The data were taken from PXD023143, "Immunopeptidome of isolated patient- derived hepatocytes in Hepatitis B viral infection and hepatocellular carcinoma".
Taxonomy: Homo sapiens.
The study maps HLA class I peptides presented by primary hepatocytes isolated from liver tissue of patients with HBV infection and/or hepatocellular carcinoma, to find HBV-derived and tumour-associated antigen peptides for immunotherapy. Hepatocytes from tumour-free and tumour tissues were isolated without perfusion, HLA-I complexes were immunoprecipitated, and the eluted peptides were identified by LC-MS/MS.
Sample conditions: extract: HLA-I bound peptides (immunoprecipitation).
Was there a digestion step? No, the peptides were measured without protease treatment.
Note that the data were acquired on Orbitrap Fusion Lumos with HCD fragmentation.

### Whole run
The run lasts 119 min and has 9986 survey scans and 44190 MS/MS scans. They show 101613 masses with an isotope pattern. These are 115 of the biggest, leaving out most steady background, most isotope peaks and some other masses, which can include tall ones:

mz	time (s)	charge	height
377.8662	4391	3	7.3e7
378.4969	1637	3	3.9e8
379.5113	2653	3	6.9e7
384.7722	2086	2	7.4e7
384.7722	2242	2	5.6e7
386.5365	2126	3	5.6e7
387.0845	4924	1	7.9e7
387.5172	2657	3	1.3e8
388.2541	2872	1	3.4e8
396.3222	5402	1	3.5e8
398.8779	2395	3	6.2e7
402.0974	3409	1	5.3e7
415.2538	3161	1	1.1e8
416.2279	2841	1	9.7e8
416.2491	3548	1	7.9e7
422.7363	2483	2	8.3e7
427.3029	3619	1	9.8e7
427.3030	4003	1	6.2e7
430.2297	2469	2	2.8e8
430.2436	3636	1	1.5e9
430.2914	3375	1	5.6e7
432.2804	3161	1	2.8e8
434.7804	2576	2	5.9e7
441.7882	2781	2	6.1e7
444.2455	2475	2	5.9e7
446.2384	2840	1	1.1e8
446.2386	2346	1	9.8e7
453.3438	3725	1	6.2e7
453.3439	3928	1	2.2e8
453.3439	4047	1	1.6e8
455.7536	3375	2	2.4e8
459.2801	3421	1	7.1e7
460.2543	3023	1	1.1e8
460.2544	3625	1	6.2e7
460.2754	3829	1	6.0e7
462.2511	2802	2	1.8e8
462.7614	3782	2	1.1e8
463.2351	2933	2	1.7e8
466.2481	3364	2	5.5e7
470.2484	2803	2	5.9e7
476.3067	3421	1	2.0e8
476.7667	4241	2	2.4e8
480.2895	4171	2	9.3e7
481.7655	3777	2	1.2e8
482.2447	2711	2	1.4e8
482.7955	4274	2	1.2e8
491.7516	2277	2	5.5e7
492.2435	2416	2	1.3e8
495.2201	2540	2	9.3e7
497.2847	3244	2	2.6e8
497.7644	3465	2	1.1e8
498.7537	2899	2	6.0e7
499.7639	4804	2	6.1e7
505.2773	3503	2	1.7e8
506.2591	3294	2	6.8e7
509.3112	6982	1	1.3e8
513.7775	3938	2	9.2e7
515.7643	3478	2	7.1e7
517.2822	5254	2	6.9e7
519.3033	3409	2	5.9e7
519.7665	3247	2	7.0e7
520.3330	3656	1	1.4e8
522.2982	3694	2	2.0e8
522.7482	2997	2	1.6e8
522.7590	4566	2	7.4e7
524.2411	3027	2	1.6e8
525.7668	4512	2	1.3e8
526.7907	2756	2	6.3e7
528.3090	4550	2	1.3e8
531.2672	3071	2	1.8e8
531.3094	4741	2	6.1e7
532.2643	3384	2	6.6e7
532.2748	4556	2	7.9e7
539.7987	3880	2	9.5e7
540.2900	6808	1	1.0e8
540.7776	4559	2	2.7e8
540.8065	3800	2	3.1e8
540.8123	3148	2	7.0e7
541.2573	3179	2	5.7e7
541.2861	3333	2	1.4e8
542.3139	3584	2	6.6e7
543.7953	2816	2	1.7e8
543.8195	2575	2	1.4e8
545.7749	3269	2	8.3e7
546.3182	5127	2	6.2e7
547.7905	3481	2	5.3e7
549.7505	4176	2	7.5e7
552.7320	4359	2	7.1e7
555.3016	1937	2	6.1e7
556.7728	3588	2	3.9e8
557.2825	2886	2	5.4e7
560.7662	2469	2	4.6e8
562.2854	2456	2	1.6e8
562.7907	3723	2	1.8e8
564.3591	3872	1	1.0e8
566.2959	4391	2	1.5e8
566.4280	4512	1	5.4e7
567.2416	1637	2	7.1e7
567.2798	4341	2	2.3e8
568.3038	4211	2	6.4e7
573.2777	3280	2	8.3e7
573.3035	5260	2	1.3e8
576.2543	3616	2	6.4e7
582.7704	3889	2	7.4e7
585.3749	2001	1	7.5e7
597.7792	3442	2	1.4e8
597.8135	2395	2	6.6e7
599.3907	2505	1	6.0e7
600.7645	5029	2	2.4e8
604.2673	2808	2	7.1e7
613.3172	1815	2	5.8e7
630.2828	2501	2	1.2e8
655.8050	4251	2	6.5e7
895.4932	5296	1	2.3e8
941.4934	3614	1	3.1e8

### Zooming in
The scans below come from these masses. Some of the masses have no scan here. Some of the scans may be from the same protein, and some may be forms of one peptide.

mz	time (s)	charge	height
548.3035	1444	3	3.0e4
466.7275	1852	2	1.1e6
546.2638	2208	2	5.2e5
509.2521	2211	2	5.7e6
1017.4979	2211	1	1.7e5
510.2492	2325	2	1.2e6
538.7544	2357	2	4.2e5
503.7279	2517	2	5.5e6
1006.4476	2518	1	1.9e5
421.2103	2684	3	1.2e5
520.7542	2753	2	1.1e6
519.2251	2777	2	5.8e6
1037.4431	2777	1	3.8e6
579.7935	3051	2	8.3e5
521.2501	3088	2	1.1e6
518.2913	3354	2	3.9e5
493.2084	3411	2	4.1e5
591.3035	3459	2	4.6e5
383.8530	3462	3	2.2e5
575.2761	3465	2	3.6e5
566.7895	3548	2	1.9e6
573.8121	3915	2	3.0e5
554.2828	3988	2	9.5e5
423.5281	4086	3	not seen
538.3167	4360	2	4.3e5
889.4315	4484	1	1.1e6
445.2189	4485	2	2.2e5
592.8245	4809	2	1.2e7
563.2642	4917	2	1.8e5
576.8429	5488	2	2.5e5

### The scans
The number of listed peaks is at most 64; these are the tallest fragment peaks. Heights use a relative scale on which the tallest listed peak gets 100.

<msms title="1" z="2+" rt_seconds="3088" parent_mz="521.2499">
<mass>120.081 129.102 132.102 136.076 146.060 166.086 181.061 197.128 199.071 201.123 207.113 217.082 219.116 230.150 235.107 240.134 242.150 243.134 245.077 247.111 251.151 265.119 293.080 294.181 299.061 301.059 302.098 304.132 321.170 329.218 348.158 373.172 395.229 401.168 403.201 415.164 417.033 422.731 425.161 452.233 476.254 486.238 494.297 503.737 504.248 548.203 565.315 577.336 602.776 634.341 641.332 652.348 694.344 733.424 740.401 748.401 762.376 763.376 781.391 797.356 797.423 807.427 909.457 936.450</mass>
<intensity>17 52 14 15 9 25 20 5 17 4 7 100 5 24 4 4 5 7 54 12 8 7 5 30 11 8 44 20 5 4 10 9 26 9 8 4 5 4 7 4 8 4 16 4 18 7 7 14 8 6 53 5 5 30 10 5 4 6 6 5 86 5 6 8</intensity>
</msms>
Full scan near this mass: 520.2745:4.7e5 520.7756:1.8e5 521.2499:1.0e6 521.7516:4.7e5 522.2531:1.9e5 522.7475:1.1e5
Ions assigned: {"y1 +F": 166.086, "y2 +K": 294.181, "y3 +T": 395.229, "y4 +V": 494.297, "y5 +M(+15.99)": 641.332, "y5++": 321.170, "y6 +V": 740.401, "y7 +G": 797.423, "b2 +DE": 245.077, "b3 +G": 302.098, "b4 +V": 401.168, "b5 +M(+15.99)": 548.203, "y5-CH4SO": 577.336, "y7-CH4SO": 733.424, "a2": 217.082, "a4": 373.172, "internal VT": 201.123, "internal VM(+15.99)-CO": 219.116, "internal TK": 230.150, "internal VM(+15.99)": 247.111, "internal GVM(+15.99)": 304.132, "internal VTK": 329.218, "internal M(+15.99)VT": 348.158, "internal GVM(+15.99)V": 403.201, "internal M(+15.99)VTK": 476.254, "imm F": 120.081}
Sequences that fit:
* DEGVM(+15.99)VTKF	99%
From: Interleukin-1 receptor antagonist protein (IL1RN, P18510)

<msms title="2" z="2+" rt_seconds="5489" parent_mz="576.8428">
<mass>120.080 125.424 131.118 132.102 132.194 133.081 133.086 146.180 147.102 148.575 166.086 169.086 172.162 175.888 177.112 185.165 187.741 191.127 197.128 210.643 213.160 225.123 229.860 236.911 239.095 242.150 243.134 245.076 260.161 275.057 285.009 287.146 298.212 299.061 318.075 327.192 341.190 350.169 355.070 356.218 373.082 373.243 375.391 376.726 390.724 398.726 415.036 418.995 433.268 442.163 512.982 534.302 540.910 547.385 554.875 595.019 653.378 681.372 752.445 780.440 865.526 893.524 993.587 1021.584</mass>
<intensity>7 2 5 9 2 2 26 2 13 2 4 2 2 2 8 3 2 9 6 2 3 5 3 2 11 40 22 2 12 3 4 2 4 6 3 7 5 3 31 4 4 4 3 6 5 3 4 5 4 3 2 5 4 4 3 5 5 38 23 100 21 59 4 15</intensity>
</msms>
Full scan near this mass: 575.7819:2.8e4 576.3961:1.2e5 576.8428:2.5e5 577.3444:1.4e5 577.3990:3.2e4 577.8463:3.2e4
Ions assigned: {"y1 +L": 132.102, "y2 +Q": 260.161, "y3 +L": 373.243, "b4": 534.302, "b5 +F": 681.372, "b5++": 341.190, "b6 +V": 780.440, "b6++": 390.724, "b7 +L": 893.524, "b8 +Q": 1021.584, "y2-H2O": 242.150, "y2-NH3": 243.134, "y3-NH3": 356.218, "a5": 653.378, "a6": 752.445, "a7": 865.526, "a8": 993.587, "internal VL-CO": 185.165, "internal VL": 213.160, "imm F": 120.080}
Sequences that fit:
* TRYLFVLQL	95%
From: Band 4.1-like protein 4B (EPB41L4B, Q9H329) (or a close relative)

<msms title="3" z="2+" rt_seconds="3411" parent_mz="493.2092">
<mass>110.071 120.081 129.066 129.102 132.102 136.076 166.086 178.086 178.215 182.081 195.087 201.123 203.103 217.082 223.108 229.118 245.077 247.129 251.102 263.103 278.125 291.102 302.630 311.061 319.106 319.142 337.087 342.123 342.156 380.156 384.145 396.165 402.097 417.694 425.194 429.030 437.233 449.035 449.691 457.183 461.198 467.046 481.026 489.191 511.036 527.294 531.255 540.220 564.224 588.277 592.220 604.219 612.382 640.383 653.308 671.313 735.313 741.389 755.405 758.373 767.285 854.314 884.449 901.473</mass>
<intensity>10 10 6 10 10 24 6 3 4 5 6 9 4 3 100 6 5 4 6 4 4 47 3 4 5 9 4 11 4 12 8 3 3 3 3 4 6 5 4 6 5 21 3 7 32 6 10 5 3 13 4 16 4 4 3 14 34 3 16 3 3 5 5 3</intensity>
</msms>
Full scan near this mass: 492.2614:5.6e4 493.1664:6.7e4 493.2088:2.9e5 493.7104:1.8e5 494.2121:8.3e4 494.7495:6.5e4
Ions assigned: {"y1 +L": 132.102, "y2 +D": 247.129, "y4 +HF": 531.255, "y5 +G": 588.277, "y6 +M(+15.99)": 735.313, "y7++ +Y": 449.691, "b2 +SY": 251.102, "b5 +M(+15.99)GH": 592.220, "b7 +FD": 854.314, "y2-H2O": 229.118, "y6-CH4SO": 671.313, "y7-CH4SO++": 417.694, "a2": 223.108, "a5": 564.224, "internal M(+15.99)GH": 342.123, "internal GHF": 342.156, "internal GHFD": 457.183, "internal M(+15.99)GHF": 489.191, "imm H": 110.071, "imm F": 120.081, "imm Y": 136.076}
Sequences that fit:
* SYM(+15.99)GHFDL	99%
From: Splicing factor 3B subunit 5 (SF3B5, Q9BWJ5)

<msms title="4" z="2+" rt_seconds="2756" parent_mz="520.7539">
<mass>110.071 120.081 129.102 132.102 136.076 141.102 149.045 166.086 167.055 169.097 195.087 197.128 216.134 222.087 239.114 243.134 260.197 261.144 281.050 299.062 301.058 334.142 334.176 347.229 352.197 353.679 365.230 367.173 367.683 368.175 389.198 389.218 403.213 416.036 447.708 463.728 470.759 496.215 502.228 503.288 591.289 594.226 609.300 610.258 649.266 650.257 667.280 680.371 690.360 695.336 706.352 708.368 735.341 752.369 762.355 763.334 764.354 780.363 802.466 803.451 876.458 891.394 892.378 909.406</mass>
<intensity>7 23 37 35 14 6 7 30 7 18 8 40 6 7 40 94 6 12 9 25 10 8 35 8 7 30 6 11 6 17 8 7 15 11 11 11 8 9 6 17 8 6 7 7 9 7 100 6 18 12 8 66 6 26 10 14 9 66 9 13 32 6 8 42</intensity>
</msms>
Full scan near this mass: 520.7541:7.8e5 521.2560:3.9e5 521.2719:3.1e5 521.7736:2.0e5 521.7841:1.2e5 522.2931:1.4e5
Ions assigned: {"y1 +I": 132.102, "y2 +E": 261.144, "b2 +TH": 239.114, "b3 +Q": 367.173, "b4 +E": 496.215, "b5 +N": 610.258, "b6 +G": 667.280, "b6++": 334.142, "b7 +I": 780.363, "b8 +E": 909.406, "y2-H2O": 243.134, "b6-H2O": 649.266, "b6-NH3": 650.257, "b7-H2O": 762.355, "b7-NH3": 763.334, "b8-H2O": 891.394, "b8-NH3": 892.378, "a7": 752.369, "imm H": 110.071}
Sequences that fit:
* THQENGIEI	99%
From: Protein mono-ADP-ribosyltransferase TIPARP (TIPARP, Q7Z3E1)
Probable second peptide in the scan: KHVEDVPAF, charge 2, m/z 521.27; its peaks: y1 166.086, y3 334.176, b3 365.230, b5 609.300, b6 708.368, b8 876.458

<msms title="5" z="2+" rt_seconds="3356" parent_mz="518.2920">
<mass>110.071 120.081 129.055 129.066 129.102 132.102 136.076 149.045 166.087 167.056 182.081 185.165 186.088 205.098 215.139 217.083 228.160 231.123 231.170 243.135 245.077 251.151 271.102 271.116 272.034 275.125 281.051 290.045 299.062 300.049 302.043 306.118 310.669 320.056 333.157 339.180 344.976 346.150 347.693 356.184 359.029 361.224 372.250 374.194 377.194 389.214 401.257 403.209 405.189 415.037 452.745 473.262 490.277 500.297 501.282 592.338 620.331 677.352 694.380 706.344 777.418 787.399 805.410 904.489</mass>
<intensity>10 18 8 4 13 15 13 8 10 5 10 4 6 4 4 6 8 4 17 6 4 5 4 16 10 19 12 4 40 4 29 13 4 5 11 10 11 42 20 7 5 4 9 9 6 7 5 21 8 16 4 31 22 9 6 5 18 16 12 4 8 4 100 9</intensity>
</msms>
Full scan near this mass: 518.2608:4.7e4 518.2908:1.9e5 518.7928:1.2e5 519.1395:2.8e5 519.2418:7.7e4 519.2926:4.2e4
Ions assigned: {"y1 +I": 132.102, "y2 +V": 231.170, "b2 +HH": 275.125, "b3 +V": 374.194, "b4 +V": 473.262, "b5 +F": 620.331, "b5++": 310.669, "b6 +G": 677.352, "b6++": 339.180, "b7 +Q": 805.410, "b7++": 403.209, "b8++ +V": 452.745, "b3-H2O": 356.184, "b7-H2O": 787.399, "a5": 592.338, "a7": 777.418, "internal GQ": 186.088, "internal FG": 205.098, "internal FGQ": 333.157, "imm H": 110.071, "imm F": 120.081}
Sequences that fit:
* HHVVFGQVI	99%
From: Peptidyl-prolyl cis-trans isomerase G (PPIG, Q13427)

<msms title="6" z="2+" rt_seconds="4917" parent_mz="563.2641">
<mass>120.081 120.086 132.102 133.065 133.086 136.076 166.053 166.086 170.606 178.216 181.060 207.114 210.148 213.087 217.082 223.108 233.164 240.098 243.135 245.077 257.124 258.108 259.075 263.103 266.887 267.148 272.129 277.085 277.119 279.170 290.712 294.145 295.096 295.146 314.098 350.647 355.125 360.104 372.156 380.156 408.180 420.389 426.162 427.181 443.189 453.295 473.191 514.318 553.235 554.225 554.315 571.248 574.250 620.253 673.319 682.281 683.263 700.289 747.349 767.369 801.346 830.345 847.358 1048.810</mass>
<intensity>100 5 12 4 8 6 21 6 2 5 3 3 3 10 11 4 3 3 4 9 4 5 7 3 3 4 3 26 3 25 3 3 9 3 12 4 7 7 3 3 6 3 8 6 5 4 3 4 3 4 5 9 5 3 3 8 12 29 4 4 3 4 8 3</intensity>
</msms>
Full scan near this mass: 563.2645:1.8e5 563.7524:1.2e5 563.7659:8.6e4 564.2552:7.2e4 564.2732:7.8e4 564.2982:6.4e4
Ions assigned: {"y1 +L": 132.102, "y2 +F": 279.170, "b2 +QQ": 257.124, "b4 +DA": 443.189, "b5 +Q": 571.248, "b6 +E": 700.289, "b7 +F": 847.358, "b2-NH3": 240.098, "b3-NH3": 355.125, "b4-NH3": 426.162, "b5-H2O": 553.235, "b5-NH3": 554.225, "b6-H2O": 682.281, "b6-NH3": 683.263, "internal QE": 258.108, "internal FF-CO": 267.148, "internal EF": 277.119, "internal FF": 295.146, "imm F": 120.081}
Sequences that fit:
* QQDAQEFFL	99%
From: Ubiquitin carboxyl-terminal hydrolase 5 (USP5, P45974) (or a close relative)

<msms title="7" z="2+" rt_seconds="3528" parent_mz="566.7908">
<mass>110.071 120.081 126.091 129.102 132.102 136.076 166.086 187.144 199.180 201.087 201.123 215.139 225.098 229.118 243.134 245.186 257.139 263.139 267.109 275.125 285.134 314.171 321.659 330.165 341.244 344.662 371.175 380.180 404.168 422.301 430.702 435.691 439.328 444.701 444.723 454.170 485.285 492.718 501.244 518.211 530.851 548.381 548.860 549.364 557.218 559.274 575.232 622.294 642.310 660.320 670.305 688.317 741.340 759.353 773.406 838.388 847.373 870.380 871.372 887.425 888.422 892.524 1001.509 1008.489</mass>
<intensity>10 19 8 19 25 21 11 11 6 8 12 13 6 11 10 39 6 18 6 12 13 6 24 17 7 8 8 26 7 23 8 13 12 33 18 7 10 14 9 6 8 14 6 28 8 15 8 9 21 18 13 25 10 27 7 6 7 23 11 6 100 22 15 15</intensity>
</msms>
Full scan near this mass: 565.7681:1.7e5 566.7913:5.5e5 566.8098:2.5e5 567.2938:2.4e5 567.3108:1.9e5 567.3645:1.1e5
Ions assigned: {"y1 +L": 132.102, "y2 +L": 245.186, "b2 +EH": 267.109, "b3 +H": 404.168, "b4 +N": 518.211, "b5 +G": 575.232, "b6 +I": 688.317, "b6++": 344.662, "b7 +A": 759.353, "b7++": 380.180, "b8++ +E": 444.701, "b9++ +L": 501.244, "b5-H2O": 557.218, "b6-H2O": 670.305, "b7-H2O": 741.340, "b7-H2O++": 371.175, "b8-H2O": 870.380, "b8-NH3": 871.372, "a6": 660.320, "internal IAE": 314.171, "imm H": 110.071}
Sequences that fit:
* EHHNGIAELL	99%
From: Serine/threonine-protein phosphatase 2A 56 kDa regulatory subunit gamma isoform (PPP2R5C, Q13362) (or a close relative)

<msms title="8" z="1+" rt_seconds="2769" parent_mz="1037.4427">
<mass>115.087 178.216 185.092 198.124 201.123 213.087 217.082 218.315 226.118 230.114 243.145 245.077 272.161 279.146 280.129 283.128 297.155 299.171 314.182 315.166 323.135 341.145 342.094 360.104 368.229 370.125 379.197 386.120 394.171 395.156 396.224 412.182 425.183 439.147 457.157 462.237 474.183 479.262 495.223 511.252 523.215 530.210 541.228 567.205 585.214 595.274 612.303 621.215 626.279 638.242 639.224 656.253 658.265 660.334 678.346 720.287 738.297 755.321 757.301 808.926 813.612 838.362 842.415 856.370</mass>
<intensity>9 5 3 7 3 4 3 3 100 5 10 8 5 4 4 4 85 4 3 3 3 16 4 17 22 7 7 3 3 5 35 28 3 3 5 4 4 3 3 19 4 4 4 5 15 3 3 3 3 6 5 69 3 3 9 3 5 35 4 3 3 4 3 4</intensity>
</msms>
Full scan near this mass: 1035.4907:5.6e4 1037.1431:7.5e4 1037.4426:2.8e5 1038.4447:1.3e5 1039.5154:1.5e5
Ions assigned: {"y2 +TY": 283.128, "y6": 678.346, "b2 +DE": 245.077, "b3 +D": 360.104, "b4 +P": 457.157, "b5 +Q": 585.214, "b6 +A": 656.253, "b7 +V": 755.321, "b8 +T": 856.370, "y6-H2O": 660.334, "b4-H2O": 439.147, "b5-H2O": 567.205, "b6-H2O": 638.242, "b6-NH3": 639.224, "b7-NH3": 738.297, "b8-H2O": 838.362, "a2": 217.082, "internal AVT": 272.161, "internal PQA": 297.155, "internal QAV": 299.171, "internal DPQ": 341.145, "internal PQAV": 396.224, "internal DPQA": 412.182}
Sequences that fit:
* DEDPQAVTY	99%
From: Leukocyte immunoglobulin-like receptor subfamily B member 1 (LILRB1, Q8NHL6) (or a close relative)

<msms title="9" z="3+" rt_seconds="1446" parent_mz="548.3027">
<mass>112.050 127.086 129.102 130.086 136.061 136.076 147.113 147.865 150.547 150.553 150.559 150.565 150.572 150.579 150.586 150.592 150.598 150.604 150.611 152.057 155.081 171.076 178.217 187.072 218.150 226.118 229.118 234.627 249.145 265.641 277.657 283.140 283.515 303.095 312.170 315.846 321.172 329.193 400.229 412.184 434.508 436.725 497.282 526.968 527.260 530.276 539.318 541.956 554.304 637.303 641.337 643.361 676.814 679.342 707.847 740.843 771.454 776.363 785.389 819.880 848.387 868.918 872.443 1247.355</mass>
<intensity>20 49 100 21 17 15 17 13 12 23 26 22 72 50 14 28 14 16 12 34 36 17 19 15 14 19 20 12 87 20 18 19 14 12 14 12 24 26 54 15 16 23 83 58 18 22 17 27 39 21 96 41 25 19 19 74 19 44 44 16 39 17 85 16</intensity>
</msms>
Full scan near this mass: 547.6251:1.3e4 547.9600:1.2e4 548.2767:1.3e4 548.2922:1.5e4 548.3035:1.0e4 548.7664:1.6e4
Ions assigned: {"y8": 872.443, "y8++": 436.725, "b4": 530.276, "b4++": 265.641, "b5 +L": 643.361, "b6 +K": 771.454, "imm Y": 136.076}
Sequences that fit:
* KTYHLKDPQKNATV	60%
* something else	40%
From: Disintegrin and metalloproteinase domain-containing protein 7 (ADAM7, Q9H2U9), if the peptide is right

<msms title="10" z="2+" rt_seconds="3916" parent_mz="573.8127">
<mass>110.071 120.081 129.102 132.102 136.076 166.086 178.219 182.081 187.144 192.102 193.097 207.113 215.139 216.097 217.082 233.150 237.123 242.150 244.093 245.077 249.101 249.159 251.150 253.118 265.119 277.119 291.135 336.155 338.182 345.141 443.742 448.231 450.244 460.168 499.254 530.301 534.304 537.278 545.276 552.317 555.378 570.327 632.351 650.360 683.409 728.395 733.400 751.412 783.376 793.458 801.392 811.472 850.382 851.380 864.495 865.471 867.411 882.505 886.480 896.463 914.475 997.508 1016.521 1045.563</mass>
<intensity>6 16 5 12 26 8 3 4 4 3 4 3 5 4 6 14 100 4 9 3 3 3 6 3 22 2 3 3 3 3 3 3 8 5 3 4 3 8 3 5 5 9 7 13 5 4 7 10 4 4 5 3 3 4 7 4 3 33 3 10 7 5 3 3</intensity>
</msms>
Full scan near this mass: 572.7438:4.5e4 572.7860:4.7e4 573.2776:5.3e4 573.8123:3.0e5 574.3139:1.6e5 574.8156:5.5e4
Ions assigned: {"y1 +L": 132.102, "y2 +T": 233.150, "y5 +HSL": 570.327, "y6 +L": 683.409, "y7 +Q": 811.472, "y8 +A": 882.505, "y9 +Y": 1045.563, "b2 +TY": 265.119, "b3 +A": 336.155, "b7": 801.392, "b8 +L": 914.475, "y2-H2O": 215.139, "y5-H2O": 552.317, "y7-H2O": 793.458, "y8-H2O": 864.495, "y8-NH3": 865.471, "b7-H2O": 783.376, "b8-H2O": 896.463, "b9-H2O": 997.508, "b9-H2O++": 499.254, "a2": 237.123, "a8": 886.480, "internal QL": 242.150, "internal LH": 251.150, "internal LHS": 338.182, "internal AQLH": 450.244, "imm H": 110.071, "imm Y": 136.076}
Sequences that fit:
* TYAQLHSLTL	99%
From: Leukocyte immunoglobulin-like receptor subfamily B member 1 (LILRB1, Q8NHL6) (or a close relative)

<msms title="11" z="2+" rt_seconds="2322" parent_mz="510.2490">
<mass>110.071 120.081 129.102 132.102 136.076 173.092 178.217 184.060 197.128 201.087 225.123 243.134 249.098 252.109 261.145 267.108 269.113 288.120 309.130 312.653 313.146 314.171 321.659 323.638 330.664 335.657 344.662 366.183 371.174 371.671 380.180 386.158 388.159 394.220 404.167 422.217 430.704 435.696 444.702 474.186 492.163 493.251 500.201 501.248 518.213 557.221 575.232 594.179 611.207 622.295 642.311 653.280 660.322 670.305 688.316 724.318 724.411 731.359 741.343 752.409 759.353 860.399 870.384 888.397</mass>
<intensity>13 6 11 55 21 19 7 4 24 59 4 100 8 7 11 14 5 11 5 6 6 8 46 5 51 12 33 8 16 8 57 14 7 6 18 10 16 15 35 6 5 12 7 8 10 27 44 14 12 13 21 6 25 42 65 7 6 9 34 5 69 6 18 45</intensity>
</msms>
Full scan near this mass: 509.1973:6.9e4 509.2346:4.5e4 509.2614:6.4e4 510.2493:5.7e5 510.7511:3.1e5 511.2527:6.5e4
Relative to scan 7, the neutral mass is about 113.08 Da lighter. The peaks in common include that scan's b4, b5, b6, b6++, b7, b7++, b8++ and y1.
Ions assigned: {"y1 +L": 132.102, "y2 +E": 261.145, "b2 +EH": 267.108, "b3 +H": 404.167, "b4 +N": 518.213, "b5 +G": 575.232, "b5++": 288.120, "b6 +I": 688.316, "b6++": 344.662, "b7 +A": 759.353, "b7++": 380.180, "b8 +E": 888.397, "b8++": 444.702, "y2-H2O": 243.134, "y3-H2O": 314.171, "b2-H2O": 249.098, "b3-H2O": 386.158, "b4-H2O": 500.201, "b5-H2O": 557.221, "b6-H2O": 670.305, "b6-H2O++": 335.657, "b7-H2O": 741.343, "b7-H2O++": 371.174, "b7-NH3++": 371.671, "b8-H2O": 870.384, "b8-H2O++": 435.696, "a6": 660.322, "a7": 731.359, "a8": 860.399, "precursor-H2O++": 501.248, "internal AE-CO": 173.092, "internal AE": 201.087, "internal HN": 252.109, "internal HNG": 309.130, "internal HNGI": 422.217, "imm H": 110.071}
Sequences that fit:
* EHHNGIAEL	99%
From: Serine/threonine-protein phosphatase 2A 56 kDa regulatory subunit gamma isoform (PPP2R5C, Q13362) (or a close relative)

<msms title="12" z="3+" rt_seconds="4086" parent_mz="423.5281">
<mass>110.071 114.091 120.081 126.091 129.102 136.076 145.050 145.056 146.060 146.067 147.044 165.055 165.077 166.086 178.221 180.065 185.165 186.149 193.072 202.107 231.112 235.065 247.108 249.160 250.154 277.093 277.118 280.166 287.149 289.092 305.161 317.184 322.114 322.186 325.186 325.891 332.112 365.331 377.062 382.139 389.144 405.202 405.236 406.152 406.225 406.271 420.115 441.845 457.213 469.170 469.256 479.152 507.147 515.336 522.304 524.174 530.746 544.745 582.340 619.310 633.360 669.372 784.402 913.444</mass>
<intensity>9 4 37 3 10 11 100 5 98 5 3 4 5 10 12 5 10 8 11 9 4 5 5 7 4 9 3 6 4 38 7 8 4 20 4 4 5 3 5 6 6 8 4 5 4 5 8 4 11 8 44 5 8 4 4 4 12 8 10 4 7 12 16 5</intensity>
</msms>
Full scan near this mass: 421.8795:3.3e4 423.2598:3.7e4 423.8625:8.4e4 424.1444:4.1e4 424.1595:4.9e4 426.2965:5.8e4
Ions assigned: no ion series assigned
Sequences that fit: unknown

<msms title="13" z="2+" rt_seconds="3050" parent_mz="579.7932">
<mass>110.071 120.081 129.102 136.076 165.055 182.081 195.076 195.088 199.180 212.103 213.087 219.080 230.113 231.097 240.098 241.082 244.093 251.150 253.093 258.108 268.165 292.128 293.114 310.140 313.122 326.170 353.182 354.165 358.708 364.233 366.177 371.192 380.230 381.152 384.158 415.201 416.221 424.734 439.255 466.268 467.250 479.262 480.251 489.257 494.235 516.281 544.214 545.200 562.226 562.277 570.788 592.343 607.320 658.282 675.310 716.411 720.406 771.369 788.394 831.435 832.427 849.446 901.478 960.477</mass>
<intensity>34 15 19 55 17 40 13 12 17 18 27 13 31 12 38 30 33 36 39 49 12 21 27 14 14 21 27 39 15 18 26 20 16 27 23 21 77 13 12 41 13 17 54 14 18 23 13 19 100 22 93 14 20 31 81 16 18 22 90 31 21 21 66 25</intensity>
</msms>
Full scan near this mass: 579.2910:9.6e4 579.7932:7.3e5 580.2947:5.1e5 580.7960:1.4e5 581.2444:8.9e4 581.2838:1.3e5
Ions assigned: {"y1 +Y": 182.081, "y2 +Q": 310.140, "y4 +HD": 562.226, "y5 +I": 675.310, "y6 +I": 788.394, "y7 +I": 901.478, "b2 +QE": 258.108, "b3 +I": 371.192, "b7": 849.446, "b8++ +Q": 489.257, "y2-H2O": 292.128, "y2-NH3": 293.114, "y4-H2O": 544.214, "y4-NH3": 545.200, "y5-NH3": 658.282, "y6-NH3": 771.369, "b2-H2O": 240.098, "b2-NH3": 241.082, "b3-H2O": 353.182, "b3-NH3": 354.165, "b4-H2O": 466.268, "b4-NH3": 467.250, "b6-H2O": 716.411, "b6-H2O++": 358.708, "b7-H2O": 831.435, "b7-NH3": 832.427, "b7-H2O++": 416.221, "b8-NH3": 960.477, "b8-H2O++": 480.251, "a2": 230.113, "precursor-H2O++": 570.788, "internal DQ": 244.093, "internal IH": 251.150, "internal HD": 253.093, "internal IIH": 364.233, "internal IHD": 366.177, "internal HDQ": 381.152, "internal IIHD": 479.262, "internal IHDQ": 494.235, "imm H": 110.071, "imm Y": 136.076}
Sequences that fit:
* QEIIIHDQY	99%
From: Coagulation factor XI (F11, P03951)

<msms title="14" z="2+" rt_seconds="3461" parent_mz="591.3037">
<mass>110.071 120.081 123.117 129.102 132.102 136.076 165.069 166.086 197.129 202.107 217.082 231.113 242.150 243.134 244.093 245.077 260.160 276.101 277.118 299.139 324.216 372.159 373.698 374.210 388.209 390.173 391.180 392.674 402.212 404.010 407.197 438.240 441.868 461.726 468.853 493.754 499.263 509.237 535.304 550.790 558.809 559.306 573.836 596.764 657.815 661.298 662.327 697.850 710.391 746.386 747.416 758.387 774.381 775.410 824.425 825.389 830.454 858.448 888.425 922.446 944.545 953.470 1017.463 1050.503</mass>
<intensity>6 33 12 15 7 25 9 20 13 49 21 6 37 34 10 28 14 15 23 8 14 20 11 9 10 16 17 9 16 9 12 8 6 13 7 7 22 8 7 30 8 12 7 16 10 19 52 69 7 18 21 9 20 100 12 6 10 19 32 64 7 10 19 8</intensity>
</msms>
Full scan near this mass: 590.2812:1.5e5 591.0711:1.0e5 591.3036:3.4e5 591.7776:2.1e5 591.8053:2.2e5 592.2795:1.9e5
Ions assigned: {"y1 +L": 132.102, "y2 +Q": 260.160, "y3 +M(+15.99)": 407.197, "b4": 499.263, "b5 +Y": 662.327, "b6 +I": 775.410, "b6++": 388.209, "b7 +M(+15.99)": 922.446, "b7++": 461.726, "b8 +Q": 1050.503, "y2-H2O": 242.150, "y2-NH3": 243.134, "y3-NH3": 390.173, "b6-NH3": 758.387, "b7-CH4SO": 858.448, "a6": 747.416, "precursor-CH4SO++": 559.306, "imm Y": 136.076}
Sequences that fit:
* QRVDYIM(+15.99)QL	99%
From: Ubiquitin carboxyl-terminal hydrolase 5 (USP5, P45974)

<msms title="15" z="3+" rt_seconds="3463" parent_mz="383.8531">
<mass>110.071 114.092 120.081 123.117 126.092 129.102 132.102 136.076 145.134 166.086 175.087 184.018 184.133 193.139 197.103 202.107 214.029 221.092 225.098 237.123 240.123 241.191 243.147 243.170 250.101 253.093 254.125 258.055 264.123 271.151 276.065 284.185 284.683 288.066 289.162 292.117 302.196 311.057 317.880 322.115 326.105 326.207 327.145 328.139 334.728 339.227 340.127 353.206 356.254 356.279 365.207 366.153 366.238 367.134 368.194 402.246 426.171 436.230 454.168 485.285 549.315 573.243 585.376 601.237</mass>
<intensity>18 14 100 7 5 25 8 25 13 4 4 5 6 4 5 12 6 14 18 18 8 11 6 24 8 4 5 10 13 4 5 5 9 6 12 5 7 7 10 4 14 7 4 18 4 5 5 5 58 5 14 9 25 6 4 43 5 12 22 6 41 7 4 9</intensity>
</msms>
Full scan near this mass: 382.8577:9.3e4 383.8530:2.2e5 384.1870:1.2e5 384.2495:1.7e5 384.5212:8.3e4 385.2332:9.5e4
Ions assigned: {"y1 +L": 132.102, "y3 +NR": 402.246, "y4 +F": 549.315, "b2 +SH": 225.098, "b3 +D": 340.127, "b5 +GG": 454.168, "b6 +F": 601.237, "y1-H2O": 114.092, "b3-H2O": 322.115, "b6-H2O++": 292.117, "a2": 197.103, "a5": 426.171, "a6": 573.243, "internal HDGG": 367.134, "imm H": 110.071, "imm F": 120.081}
Sequences that fit:
* SHDGGFFNRL	99%
From: G kinase-anchoring protein 1 (GKAP1, Q5VSY0)

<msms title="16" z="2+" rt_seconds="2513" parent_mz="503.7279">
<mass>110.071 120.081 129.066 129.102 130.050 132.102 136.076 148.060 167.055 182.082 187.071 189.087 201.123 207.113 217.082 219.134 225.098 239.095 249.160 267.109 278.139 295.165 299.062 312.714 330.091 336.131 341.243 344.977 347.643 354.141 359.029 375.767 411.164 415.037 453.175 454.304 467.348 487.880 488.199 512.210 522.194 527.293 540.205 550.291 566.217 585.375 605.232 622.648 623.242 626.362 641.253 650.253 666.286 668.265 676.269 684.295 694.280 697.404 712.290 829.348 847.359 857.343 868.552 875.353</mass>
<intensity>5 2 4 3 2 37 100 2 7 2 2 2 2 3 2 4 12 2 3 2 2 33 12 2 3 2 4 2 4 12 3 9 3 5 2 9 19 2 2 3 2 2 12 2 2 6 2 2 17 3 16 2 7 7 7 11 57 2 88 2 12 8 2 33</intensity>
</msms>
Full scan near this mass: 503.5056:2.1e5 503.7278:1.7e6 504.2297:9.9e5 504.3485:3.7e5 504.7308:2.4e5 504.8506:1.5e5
Ions assigned: {"y1 +I": 132.102, "y2 +Y": 295.165, "b2 +SH": 225.098, "b3 +E": 354.141, "b4 +G": 411.164, "b5 +E": 540.205, "b6 +T": 641.253, "b7 +A": 712.290, "b8 +Y": 875.353, "b3-H2O": 336.131, "b5-H2O": 522.194, "b6-H2O": 623.242, "b7-H2O": 694.280, "b7-H2O++": 347.643, "b8-H2O": 857.343, "a5": 512.210, "a7": 684.295, "a8": 847.359, "internal EG": 187.071, "internal HE": 267.109, "internal HEGE": 453.175, "imm H": 110.071, "imm Y": 136.076}
Sequences that fit:
* SHEGETAYI	99%
From: Serine/arginine-rich splicing factor 1 (SRSF1, Q07955)

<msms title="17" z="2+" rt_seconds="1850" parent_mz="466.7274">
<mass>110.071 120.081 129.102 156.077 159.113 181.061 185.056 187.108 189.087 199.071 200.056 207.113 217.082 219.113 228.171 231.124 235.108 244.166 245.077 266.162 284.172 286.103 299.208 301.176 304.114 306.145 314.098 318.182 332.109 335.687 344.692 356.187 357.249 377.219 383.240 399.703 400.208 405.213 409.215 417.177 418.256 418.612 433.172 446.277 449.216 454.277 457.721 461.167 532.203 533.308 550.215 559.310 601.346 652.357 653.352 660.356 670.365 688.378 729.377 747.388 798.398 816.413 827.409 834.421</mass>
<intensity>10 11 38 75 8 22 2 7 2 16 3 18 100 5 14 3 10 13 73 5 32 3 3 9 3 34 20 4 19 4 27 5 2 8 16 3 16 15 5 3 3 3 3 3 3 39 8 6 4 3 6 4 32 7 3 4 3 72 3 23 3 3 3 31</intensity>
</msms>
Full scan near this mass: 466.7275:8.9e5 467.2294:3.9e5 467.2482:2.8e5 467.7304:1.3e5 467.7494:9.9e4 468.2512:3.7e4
Ions assigned: {"y1 +H": 156.077, "y2 +K": 284.172, "y3 +V": 383.240, "y4 +A": 454.277, "y5 +F": 601.346, "y5++": 301.176, "y6 +S": 688.378, "y6++": 344.692, "y7++ +E": 409.215, "b2 +DE": 245.077, "b3 +S": 332.109, "b5 +FA": 550.215, "y2-H2O": 266.162, "y6-H2O": 670.365, "y6-H2O++": 335.687, "y7-H2O++": 400.208, "b3-H2O": 314.098, "b4-H2O": 461.167, "b5-H2O": 532.203, "a2": 217.082, "a3": 304.114, "precursor-H2O++": 457.721, "internal SF-CO": 207.113, "internal FA": 219.113, "internal VK": 228.171, "internal SF": 235.108, "internal AVK": 299.208, "internal SFA": 306.145, "internal FAV": 318.182, "internal SFAV": 405.213, "internal FAVK": 446.277, "imm H": 110.071, "imm F": 120.081}
Sequences that fit:
* DESFAVKH	99%
From: Peptidyl-prolyl cis-trans isomerase G (PPIG, Q13427)

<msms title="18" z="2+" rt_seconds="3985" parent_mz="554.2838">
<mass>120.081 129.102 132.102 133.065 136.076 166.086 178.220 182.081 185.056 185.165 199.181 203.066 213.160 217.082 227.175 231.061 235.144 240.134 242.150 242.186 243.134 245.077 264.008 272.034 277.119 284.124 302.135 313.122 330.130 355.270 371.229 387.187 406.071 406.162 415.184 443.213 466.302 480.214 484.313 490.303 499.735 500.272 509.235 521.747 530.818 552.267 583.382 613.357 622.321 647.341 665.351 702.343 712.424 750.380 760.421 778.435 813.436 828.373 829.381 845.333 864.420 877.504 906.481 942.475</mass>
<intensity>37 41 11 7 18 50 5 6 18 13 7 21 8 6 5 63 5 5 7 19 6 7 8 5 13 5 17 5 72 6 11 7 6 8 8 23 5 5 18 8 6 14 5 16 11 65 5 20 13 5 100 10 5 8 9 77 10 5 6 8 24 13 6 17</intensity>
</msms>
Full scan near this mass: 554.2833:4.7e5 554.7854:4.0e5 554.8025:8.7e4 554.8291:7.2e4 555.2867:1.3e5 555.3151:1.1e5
Ions assigned: {"y1 +F": 166.086, "y4 +KEE": 552.267, "y5 +L": 665.351, "y6 +I": 778.435, "y7 +V": 877.504, "b2 +DD": 231.061, "b3 +V": 330.130, "b4 +I": 443.213, "b7 +LKE": 813.436, "b8 +E": 942.475, "y2-H2O": 277.119, "y3-H2O": 406.162, "y5-H2O": 647.341, "y6-H2O": 760.421, "a2": 203.066, "a3": 302.135, "internal VI-CO": 185.165, "internal IL-CO": 199.181, "internal VI": 213.160, "internal IL": 227.175, "internal LK": 242.186, "internal ILK": 355.270, "internal LKE": 371.229, "internal KEE": 387.187, "internal ILKE": 484.313, "internal LKEE": 500.272, "imm F": 120.081}
Sequences that fit:
* DDVILKEEF	99%
From: Pleckstrin (PLEK, P08567)

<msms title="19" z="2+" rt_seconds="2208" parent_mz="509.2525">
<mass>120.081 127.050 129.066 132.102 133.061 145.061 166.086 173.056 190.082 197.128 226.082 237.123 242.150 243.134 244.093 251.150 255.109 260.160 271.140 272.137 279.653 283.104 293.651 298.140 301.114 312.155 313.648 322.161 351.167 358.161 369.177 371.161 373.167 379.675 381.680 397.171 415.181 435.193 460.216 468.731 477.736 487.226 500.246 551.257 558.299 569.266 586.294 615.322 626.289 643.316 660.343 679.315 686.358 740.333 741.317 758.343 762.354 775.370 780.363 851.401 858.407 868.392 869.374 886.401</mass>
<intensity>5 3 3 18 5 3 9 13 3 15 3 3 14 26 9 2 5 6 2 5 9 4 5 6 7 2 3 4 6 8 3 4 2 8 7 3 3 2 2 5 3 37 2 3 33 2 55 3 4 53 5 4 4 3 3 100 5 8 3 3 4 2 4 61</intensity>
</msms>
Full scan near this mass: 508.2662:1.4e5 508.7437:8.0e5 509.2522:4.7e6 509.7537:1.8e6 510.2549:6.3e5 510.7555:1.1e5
Ions assigned: {"y1 +I": 132.102, "y2 +Q": 260.160, "b2 +DR": 272.137, "b4 +TN": 487.226, "b5 +V": 586.294, "b5++": 293.651, "b6 +G": 643.316, "b6++": 322.161, "b7 +D": 758.343, "b7++": 379.675, "b8 +Q": 886.401, "y2-H2O": 242.150, "y2-NH3": 243.134, "y3-NH3": 358.161, "y4-NH3": 415.181, "b2-NH3": 255.109, "b5-NH3": 569.266, "b6-NH3": 626.289, "b6-NH3++": 313.648, "b7-H2O": 740.333, "b7-NH3": 741.317, "b7-NH3++": 371.161, "b8-H2O": 868.392, "b8-NH3": 869.374, "b8-NH3++": 435.193, "a5": 558.299, "a6": 615.322, "a8": 858.407, "precursor-H2O++": 500.246, "internal GD-CO": 145.061, "internal GD": 173.056, "internal DQ": 244.093, "internal NVG": 271.140, "internal GDQ": 301.114}
Sequences that fit:
* DRTNVGDQI	99%
From: Protein mono-ADP-ribosyltransferase TIPARP (TIPARP, Q7Z3E1)
Probable second peptide in the scan: IHDGQQTAF, charge 2, m/z 508.74; its peaks: y1 166.086, y2 237.123, b2 251.150, b5 551.257, b6 679.315, b7 780.363, b8 851.401

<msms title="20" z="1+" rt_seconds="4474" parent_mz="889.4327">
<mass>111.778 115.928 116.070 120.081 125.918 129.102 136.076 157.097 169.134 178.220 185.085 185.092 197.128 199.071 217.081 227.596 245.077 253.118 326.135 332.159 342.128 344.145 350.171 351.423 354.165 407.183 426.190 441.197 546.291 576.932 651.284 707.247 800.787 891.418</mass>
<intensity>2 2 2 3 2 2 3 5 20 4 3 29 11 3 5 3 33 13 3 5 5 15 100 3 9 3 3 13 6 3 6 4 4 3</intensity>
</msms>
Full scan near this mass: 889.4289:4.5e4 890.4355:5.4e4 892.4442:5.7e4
Ions assigned: {"y2 +SF": 253.118, "y3 +P": 350.171, "y5 +PV": 546.291, "b2 +DE": 245.077, "b3 +V": 344.145, "b4 +P": 441.197, "y3-H2O": 332.159, "a2": 217.081, "internal PS-CO": 157.097, "internal VP-CO": 169.134, "internal PS": 185.092, "internal VP": 197.128, "imm F": 120.081}
Sequences that fit:
* DEVPVPSF	99%
From: Major centromere autoantigen B (CENPB, P07199)

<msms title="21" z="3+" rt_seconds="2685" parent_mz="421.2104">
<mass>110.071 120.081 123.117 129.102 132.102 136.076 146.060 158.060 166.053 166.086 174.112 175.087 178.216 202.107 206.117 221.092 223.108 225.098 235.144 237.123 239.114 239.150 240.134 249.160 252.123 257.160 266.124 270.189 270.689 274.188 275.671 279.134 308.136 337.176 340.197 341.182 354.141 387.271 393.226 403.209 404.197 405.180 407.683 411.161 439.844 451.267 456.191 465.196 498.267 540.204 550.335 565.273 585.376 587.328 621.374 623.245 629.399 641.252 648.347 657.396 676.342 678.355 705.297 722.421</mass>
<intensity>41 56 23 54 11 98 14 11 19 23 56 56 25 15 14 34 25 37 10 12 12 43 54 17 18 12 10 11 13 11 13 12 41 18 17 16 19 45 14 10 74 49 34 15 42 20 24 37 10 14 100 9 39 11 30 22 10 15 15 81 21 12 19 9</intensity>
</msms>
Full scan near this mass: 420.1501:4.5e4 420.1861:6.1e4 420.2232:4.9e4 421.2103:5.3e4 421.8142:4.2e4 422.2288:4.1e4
Compared with scan 16, this peptide measures about 255.17 Da heavier. Shared peaks include scan 16's b2, b3, b4, b5 and b6. Moved by the same mass: that scan's y1 to 387.271 (y3 here), y2 to 550.335 (y4 here).
Ions assigned: {"y2 +RV": 274.188, "y3 +I": 387.271, "y4 +Y": 550.335, "y4++": 275.671, "y5 +A": 621.374, "y6 +T": 722.421, "b2 +SH": 225.098, "b3 +E": 354.141, "b4 +G": 411.161, "b5 +E": 540.204, "b6 +T": 641.252, "y2-NH3": 257.160, "b6-H2O": 623.245, "internal ETAY": 465.196, "imm H": 110.071, "imm Y": 136.076}
Sequences that fit:
* SHEGETAYIRV	99%
From: Serine/arginine-rich splicing factor 1 (SRSF1, Q07955)

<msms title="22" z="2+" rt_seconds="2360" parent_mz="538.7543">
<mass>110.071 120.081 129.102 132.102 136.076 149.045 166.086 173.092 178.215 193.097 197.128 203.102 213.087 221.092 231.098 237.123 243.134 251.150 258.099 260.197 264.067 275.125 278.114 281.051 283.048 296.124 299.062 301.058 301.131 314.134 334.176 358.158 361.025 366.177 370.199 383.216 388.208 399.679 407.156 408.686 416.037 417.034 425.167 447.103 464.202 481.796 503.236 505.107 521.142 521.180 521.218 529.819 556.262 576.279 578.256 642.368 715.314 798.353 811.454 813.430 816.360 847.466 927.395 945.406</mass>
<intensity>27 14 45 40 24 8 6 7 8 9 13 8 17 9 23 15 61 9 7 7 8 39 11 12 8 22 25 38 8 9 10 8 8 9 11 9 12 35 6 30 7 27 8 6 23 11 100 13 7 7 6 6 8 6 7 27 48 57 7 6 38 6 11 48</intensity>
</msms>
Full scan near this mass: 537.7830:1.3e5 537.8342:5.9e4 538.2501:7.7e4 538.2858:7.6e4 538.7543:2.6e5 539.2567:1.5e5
Ions assigned: {"y1 +L": 132.102, "b2 +HH": 275.125, "b3 +L": 388.208, "b4 +D": 503.236, "b6 +PD": 715.314, "b6++": 358.158, "b7 +T": 816.360, "b7++": 408.686, "b8 +E": 945.406, "y2-H2O": 243.134, "y5-H2O": 556.262, "b3-H2O": 370.199, "b7-H2O": 798.353, "b7-H2O++": 399.679, "b8-H2O": 927.395, "b8-H2O++": 464.202, "internal TE-CO": 203.102, "internal DP": 213.087, "internal TE": 231.098, "internal HL": 251.150, "internal PDT-H2O": 296.124, "internal PDT": 314.134, "internal HLD": 366.177, "imm H": 110.071}
Sequences that fit:
* HHLDPDTEL	99%
From: mRNA-capping enzyme (RNGTT, O60942)

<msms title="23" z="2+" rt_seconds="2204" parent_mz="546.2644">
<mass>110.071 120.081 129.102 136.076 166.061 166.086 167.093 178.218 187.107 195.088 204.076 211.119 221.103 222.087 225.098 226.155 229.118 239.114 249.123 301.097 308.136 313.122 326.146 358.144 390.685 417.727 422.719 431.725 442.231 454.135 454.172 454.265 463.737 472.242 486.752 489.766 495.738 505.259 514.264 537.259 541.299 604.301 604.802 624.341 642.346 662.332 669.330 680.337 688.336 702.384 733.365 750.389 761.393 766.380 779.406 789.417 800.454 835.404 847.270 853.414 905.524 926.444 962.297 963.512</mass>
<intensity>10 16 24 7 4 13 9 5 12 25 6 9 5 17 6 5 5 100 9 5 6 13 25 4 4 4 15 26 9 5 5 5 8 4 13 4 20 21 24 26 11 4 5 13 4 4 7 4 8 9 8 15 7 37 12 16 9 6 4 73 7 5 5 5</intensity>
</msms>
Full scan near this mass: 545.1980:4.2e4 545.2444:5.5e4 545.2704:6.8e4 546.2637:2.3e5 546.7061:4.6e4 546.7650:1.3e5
Ions assigned: {"y1 +F": 166.086, "y2 +M(+15.99)": 313.122, "y5 +KEV": 669.330, "y6 +P": 766.380, "y7 +S": 853.414, "y8++ +H": 495.738, "b2 +TH": 239.114, "b3 +S": 326.146, "b6 +PKE": 680.337, "b7 +V": 779.406, "b8 +M(+15.99)": 926.444, "y2-CH4SO": 249.123, "y6-CH4SO": 702.384, "y7-CH4SO": 789.417, "y7-H2O": 835.404, "y8-CH4SO++": 463.737, "b2-H2O": 221.103, "b3-H2O": 308.136, "b6-H2O": 662.332, "b7-H2O": 761.393, "a2": 211.119, "precursor-CH4SO++": 514.264, "precursor-H2O++": 537.259, "internal HS": 225.098, "internal PK": 226.155, "internal EV": 229.118, "internal SPKE": 442.231, "internal PKEV": 454.265, "imm H": 110.071, "imm F": 120.081}
Sequences that fit:
* THSPKEVM(+15.99)F	99%
From: Serine/threonine-protein phosphatase 2A 56 kDa regulatory subunit gamma isoform (PPP2R5C, Q13362) (or a close relative)

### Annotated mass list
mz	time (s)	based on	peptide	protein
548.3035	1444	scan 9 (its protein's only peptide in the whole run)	KTYHLKDPQKNATV (uncertain)	ADAM7, if the peptide is right (rests on one peptide)
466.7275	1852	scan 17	DESFAVKH	PPIG
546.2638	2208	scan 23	THSPKEVM(+15.99)F	PPP2R5C (or a close relative)
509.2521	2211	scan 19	DRTNVGDQI	TIPARP
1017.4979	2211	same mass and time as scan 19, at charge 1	DRTNVGDQI	TIPARP
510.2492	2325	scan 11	EHHNGIAEL	PPP2R5C (or a close relative)
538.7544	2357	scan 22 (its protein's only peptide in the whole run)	HHLDPDTEL	RNGTT (rests on one peptide)
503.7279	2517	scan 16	SHEGETAYI	SRSF1
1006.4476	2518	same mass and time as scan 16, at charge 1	SHEGETAYI	SRSF1
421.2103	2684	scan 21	SHEGETAYIRV	SRSF1
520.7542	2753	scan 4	THQENGIEI	TIPARP
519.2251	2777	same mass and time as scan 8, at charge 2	DEDPQAVTY	LILRB1 (or a close relative)
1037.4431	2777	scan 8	DEDPQAVTY	LILRB1 (or a close relative)
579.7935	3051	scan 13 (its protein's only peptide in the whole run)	QEIIIHDQY	F11 (rests on one peptide)
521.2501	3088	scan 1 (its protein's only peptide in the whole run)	DEGVM(+15.99)VTKF	IL1RN (rests on one peptide)
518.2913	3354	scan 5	HHVVFGQVI	PPIG
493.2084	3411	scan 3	SYM(+15.99)GHFDL	SF3B5
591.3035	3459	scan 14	QRVDYIM(+15.99)QL	USP5
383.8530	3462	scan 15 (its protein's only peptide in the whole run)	SHDGGFFNRL	GKAP1 (rests on one peptide)
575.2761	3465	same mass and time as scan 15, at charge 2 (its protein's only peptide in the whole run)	SHDGGFFNRL	GKAP1 (rests on one peptide)
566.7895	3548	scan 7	EHHNGIAELL	PPP2R5C (or a close relative)
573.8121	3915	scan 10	TYAQLHSLTL	LILRB1 (or a close relative)
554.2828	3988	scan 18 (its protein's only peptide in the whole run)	DDVILKEEF	PLEK (rests on one peptide)
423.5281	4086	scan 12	unknown	-
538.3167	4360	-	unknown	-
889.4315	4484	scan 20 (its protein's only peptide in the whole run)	DEVPVPSF	CENPB (rests on one peptide)
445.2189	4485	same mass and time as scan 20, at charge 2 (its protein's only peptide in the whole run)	DEVPVPSF	CENPB (rests on one peptide)
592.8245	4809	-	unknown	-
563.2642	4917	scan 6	QQDAQEFFL	USP5 (or a close relative)
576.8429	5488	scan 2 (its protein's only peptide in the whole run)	TRYLFVLQL	EPB41L4B (or a close relative) (rests on one peptide)

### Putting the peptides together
- Scans 4 and 19: 2 peptides of Protein mono-ADP-ribosyltransferase TIPARP (TIPARP, Q7Z3E1). These scans cover residues 113-121 and 234-242 of its 657 residues.
- Scans 5 and 17: 2 peptides of Peptidyl-prolyl cis-trans isomerase G (PPIG, Q13427). These scans cover residues 97-104 and 137-145 of its 754 residues.
- Scans 6 and 14: 2 peptides of Ubiquitin carboxyl-terminal hydrolase 5 (USP5, P45974). These scans cover residues 433-441 and 481-489 of its 858 residues. 1 of the peptides could also come from a close relative.
- Scans 7, 11 and 23: 3 peptides of Serine/threonine-protein phosphatase 2A 56 kDa regulatory subunit gamma isoform (PPP2R5C, Q13362). These scans cover residues 216-225 and 296-304 of its 524 residues. Each could also come from a close relative.
- Scans 8 and 10: 2 peptides of Leukocyte immunoglobulin-like receptor subfamily B member 1 (LILRB1, Q8NHL6). These scans cover residues 554-562 and 613-622 of its 650 residues. Each could also come from a close relative.
- Scans 16 and 21: 2 peptides of Serine/arginine-rich splicing factor 1 (SRSF1, Q07955). These scans cover residues 182-192 of its 248 residues.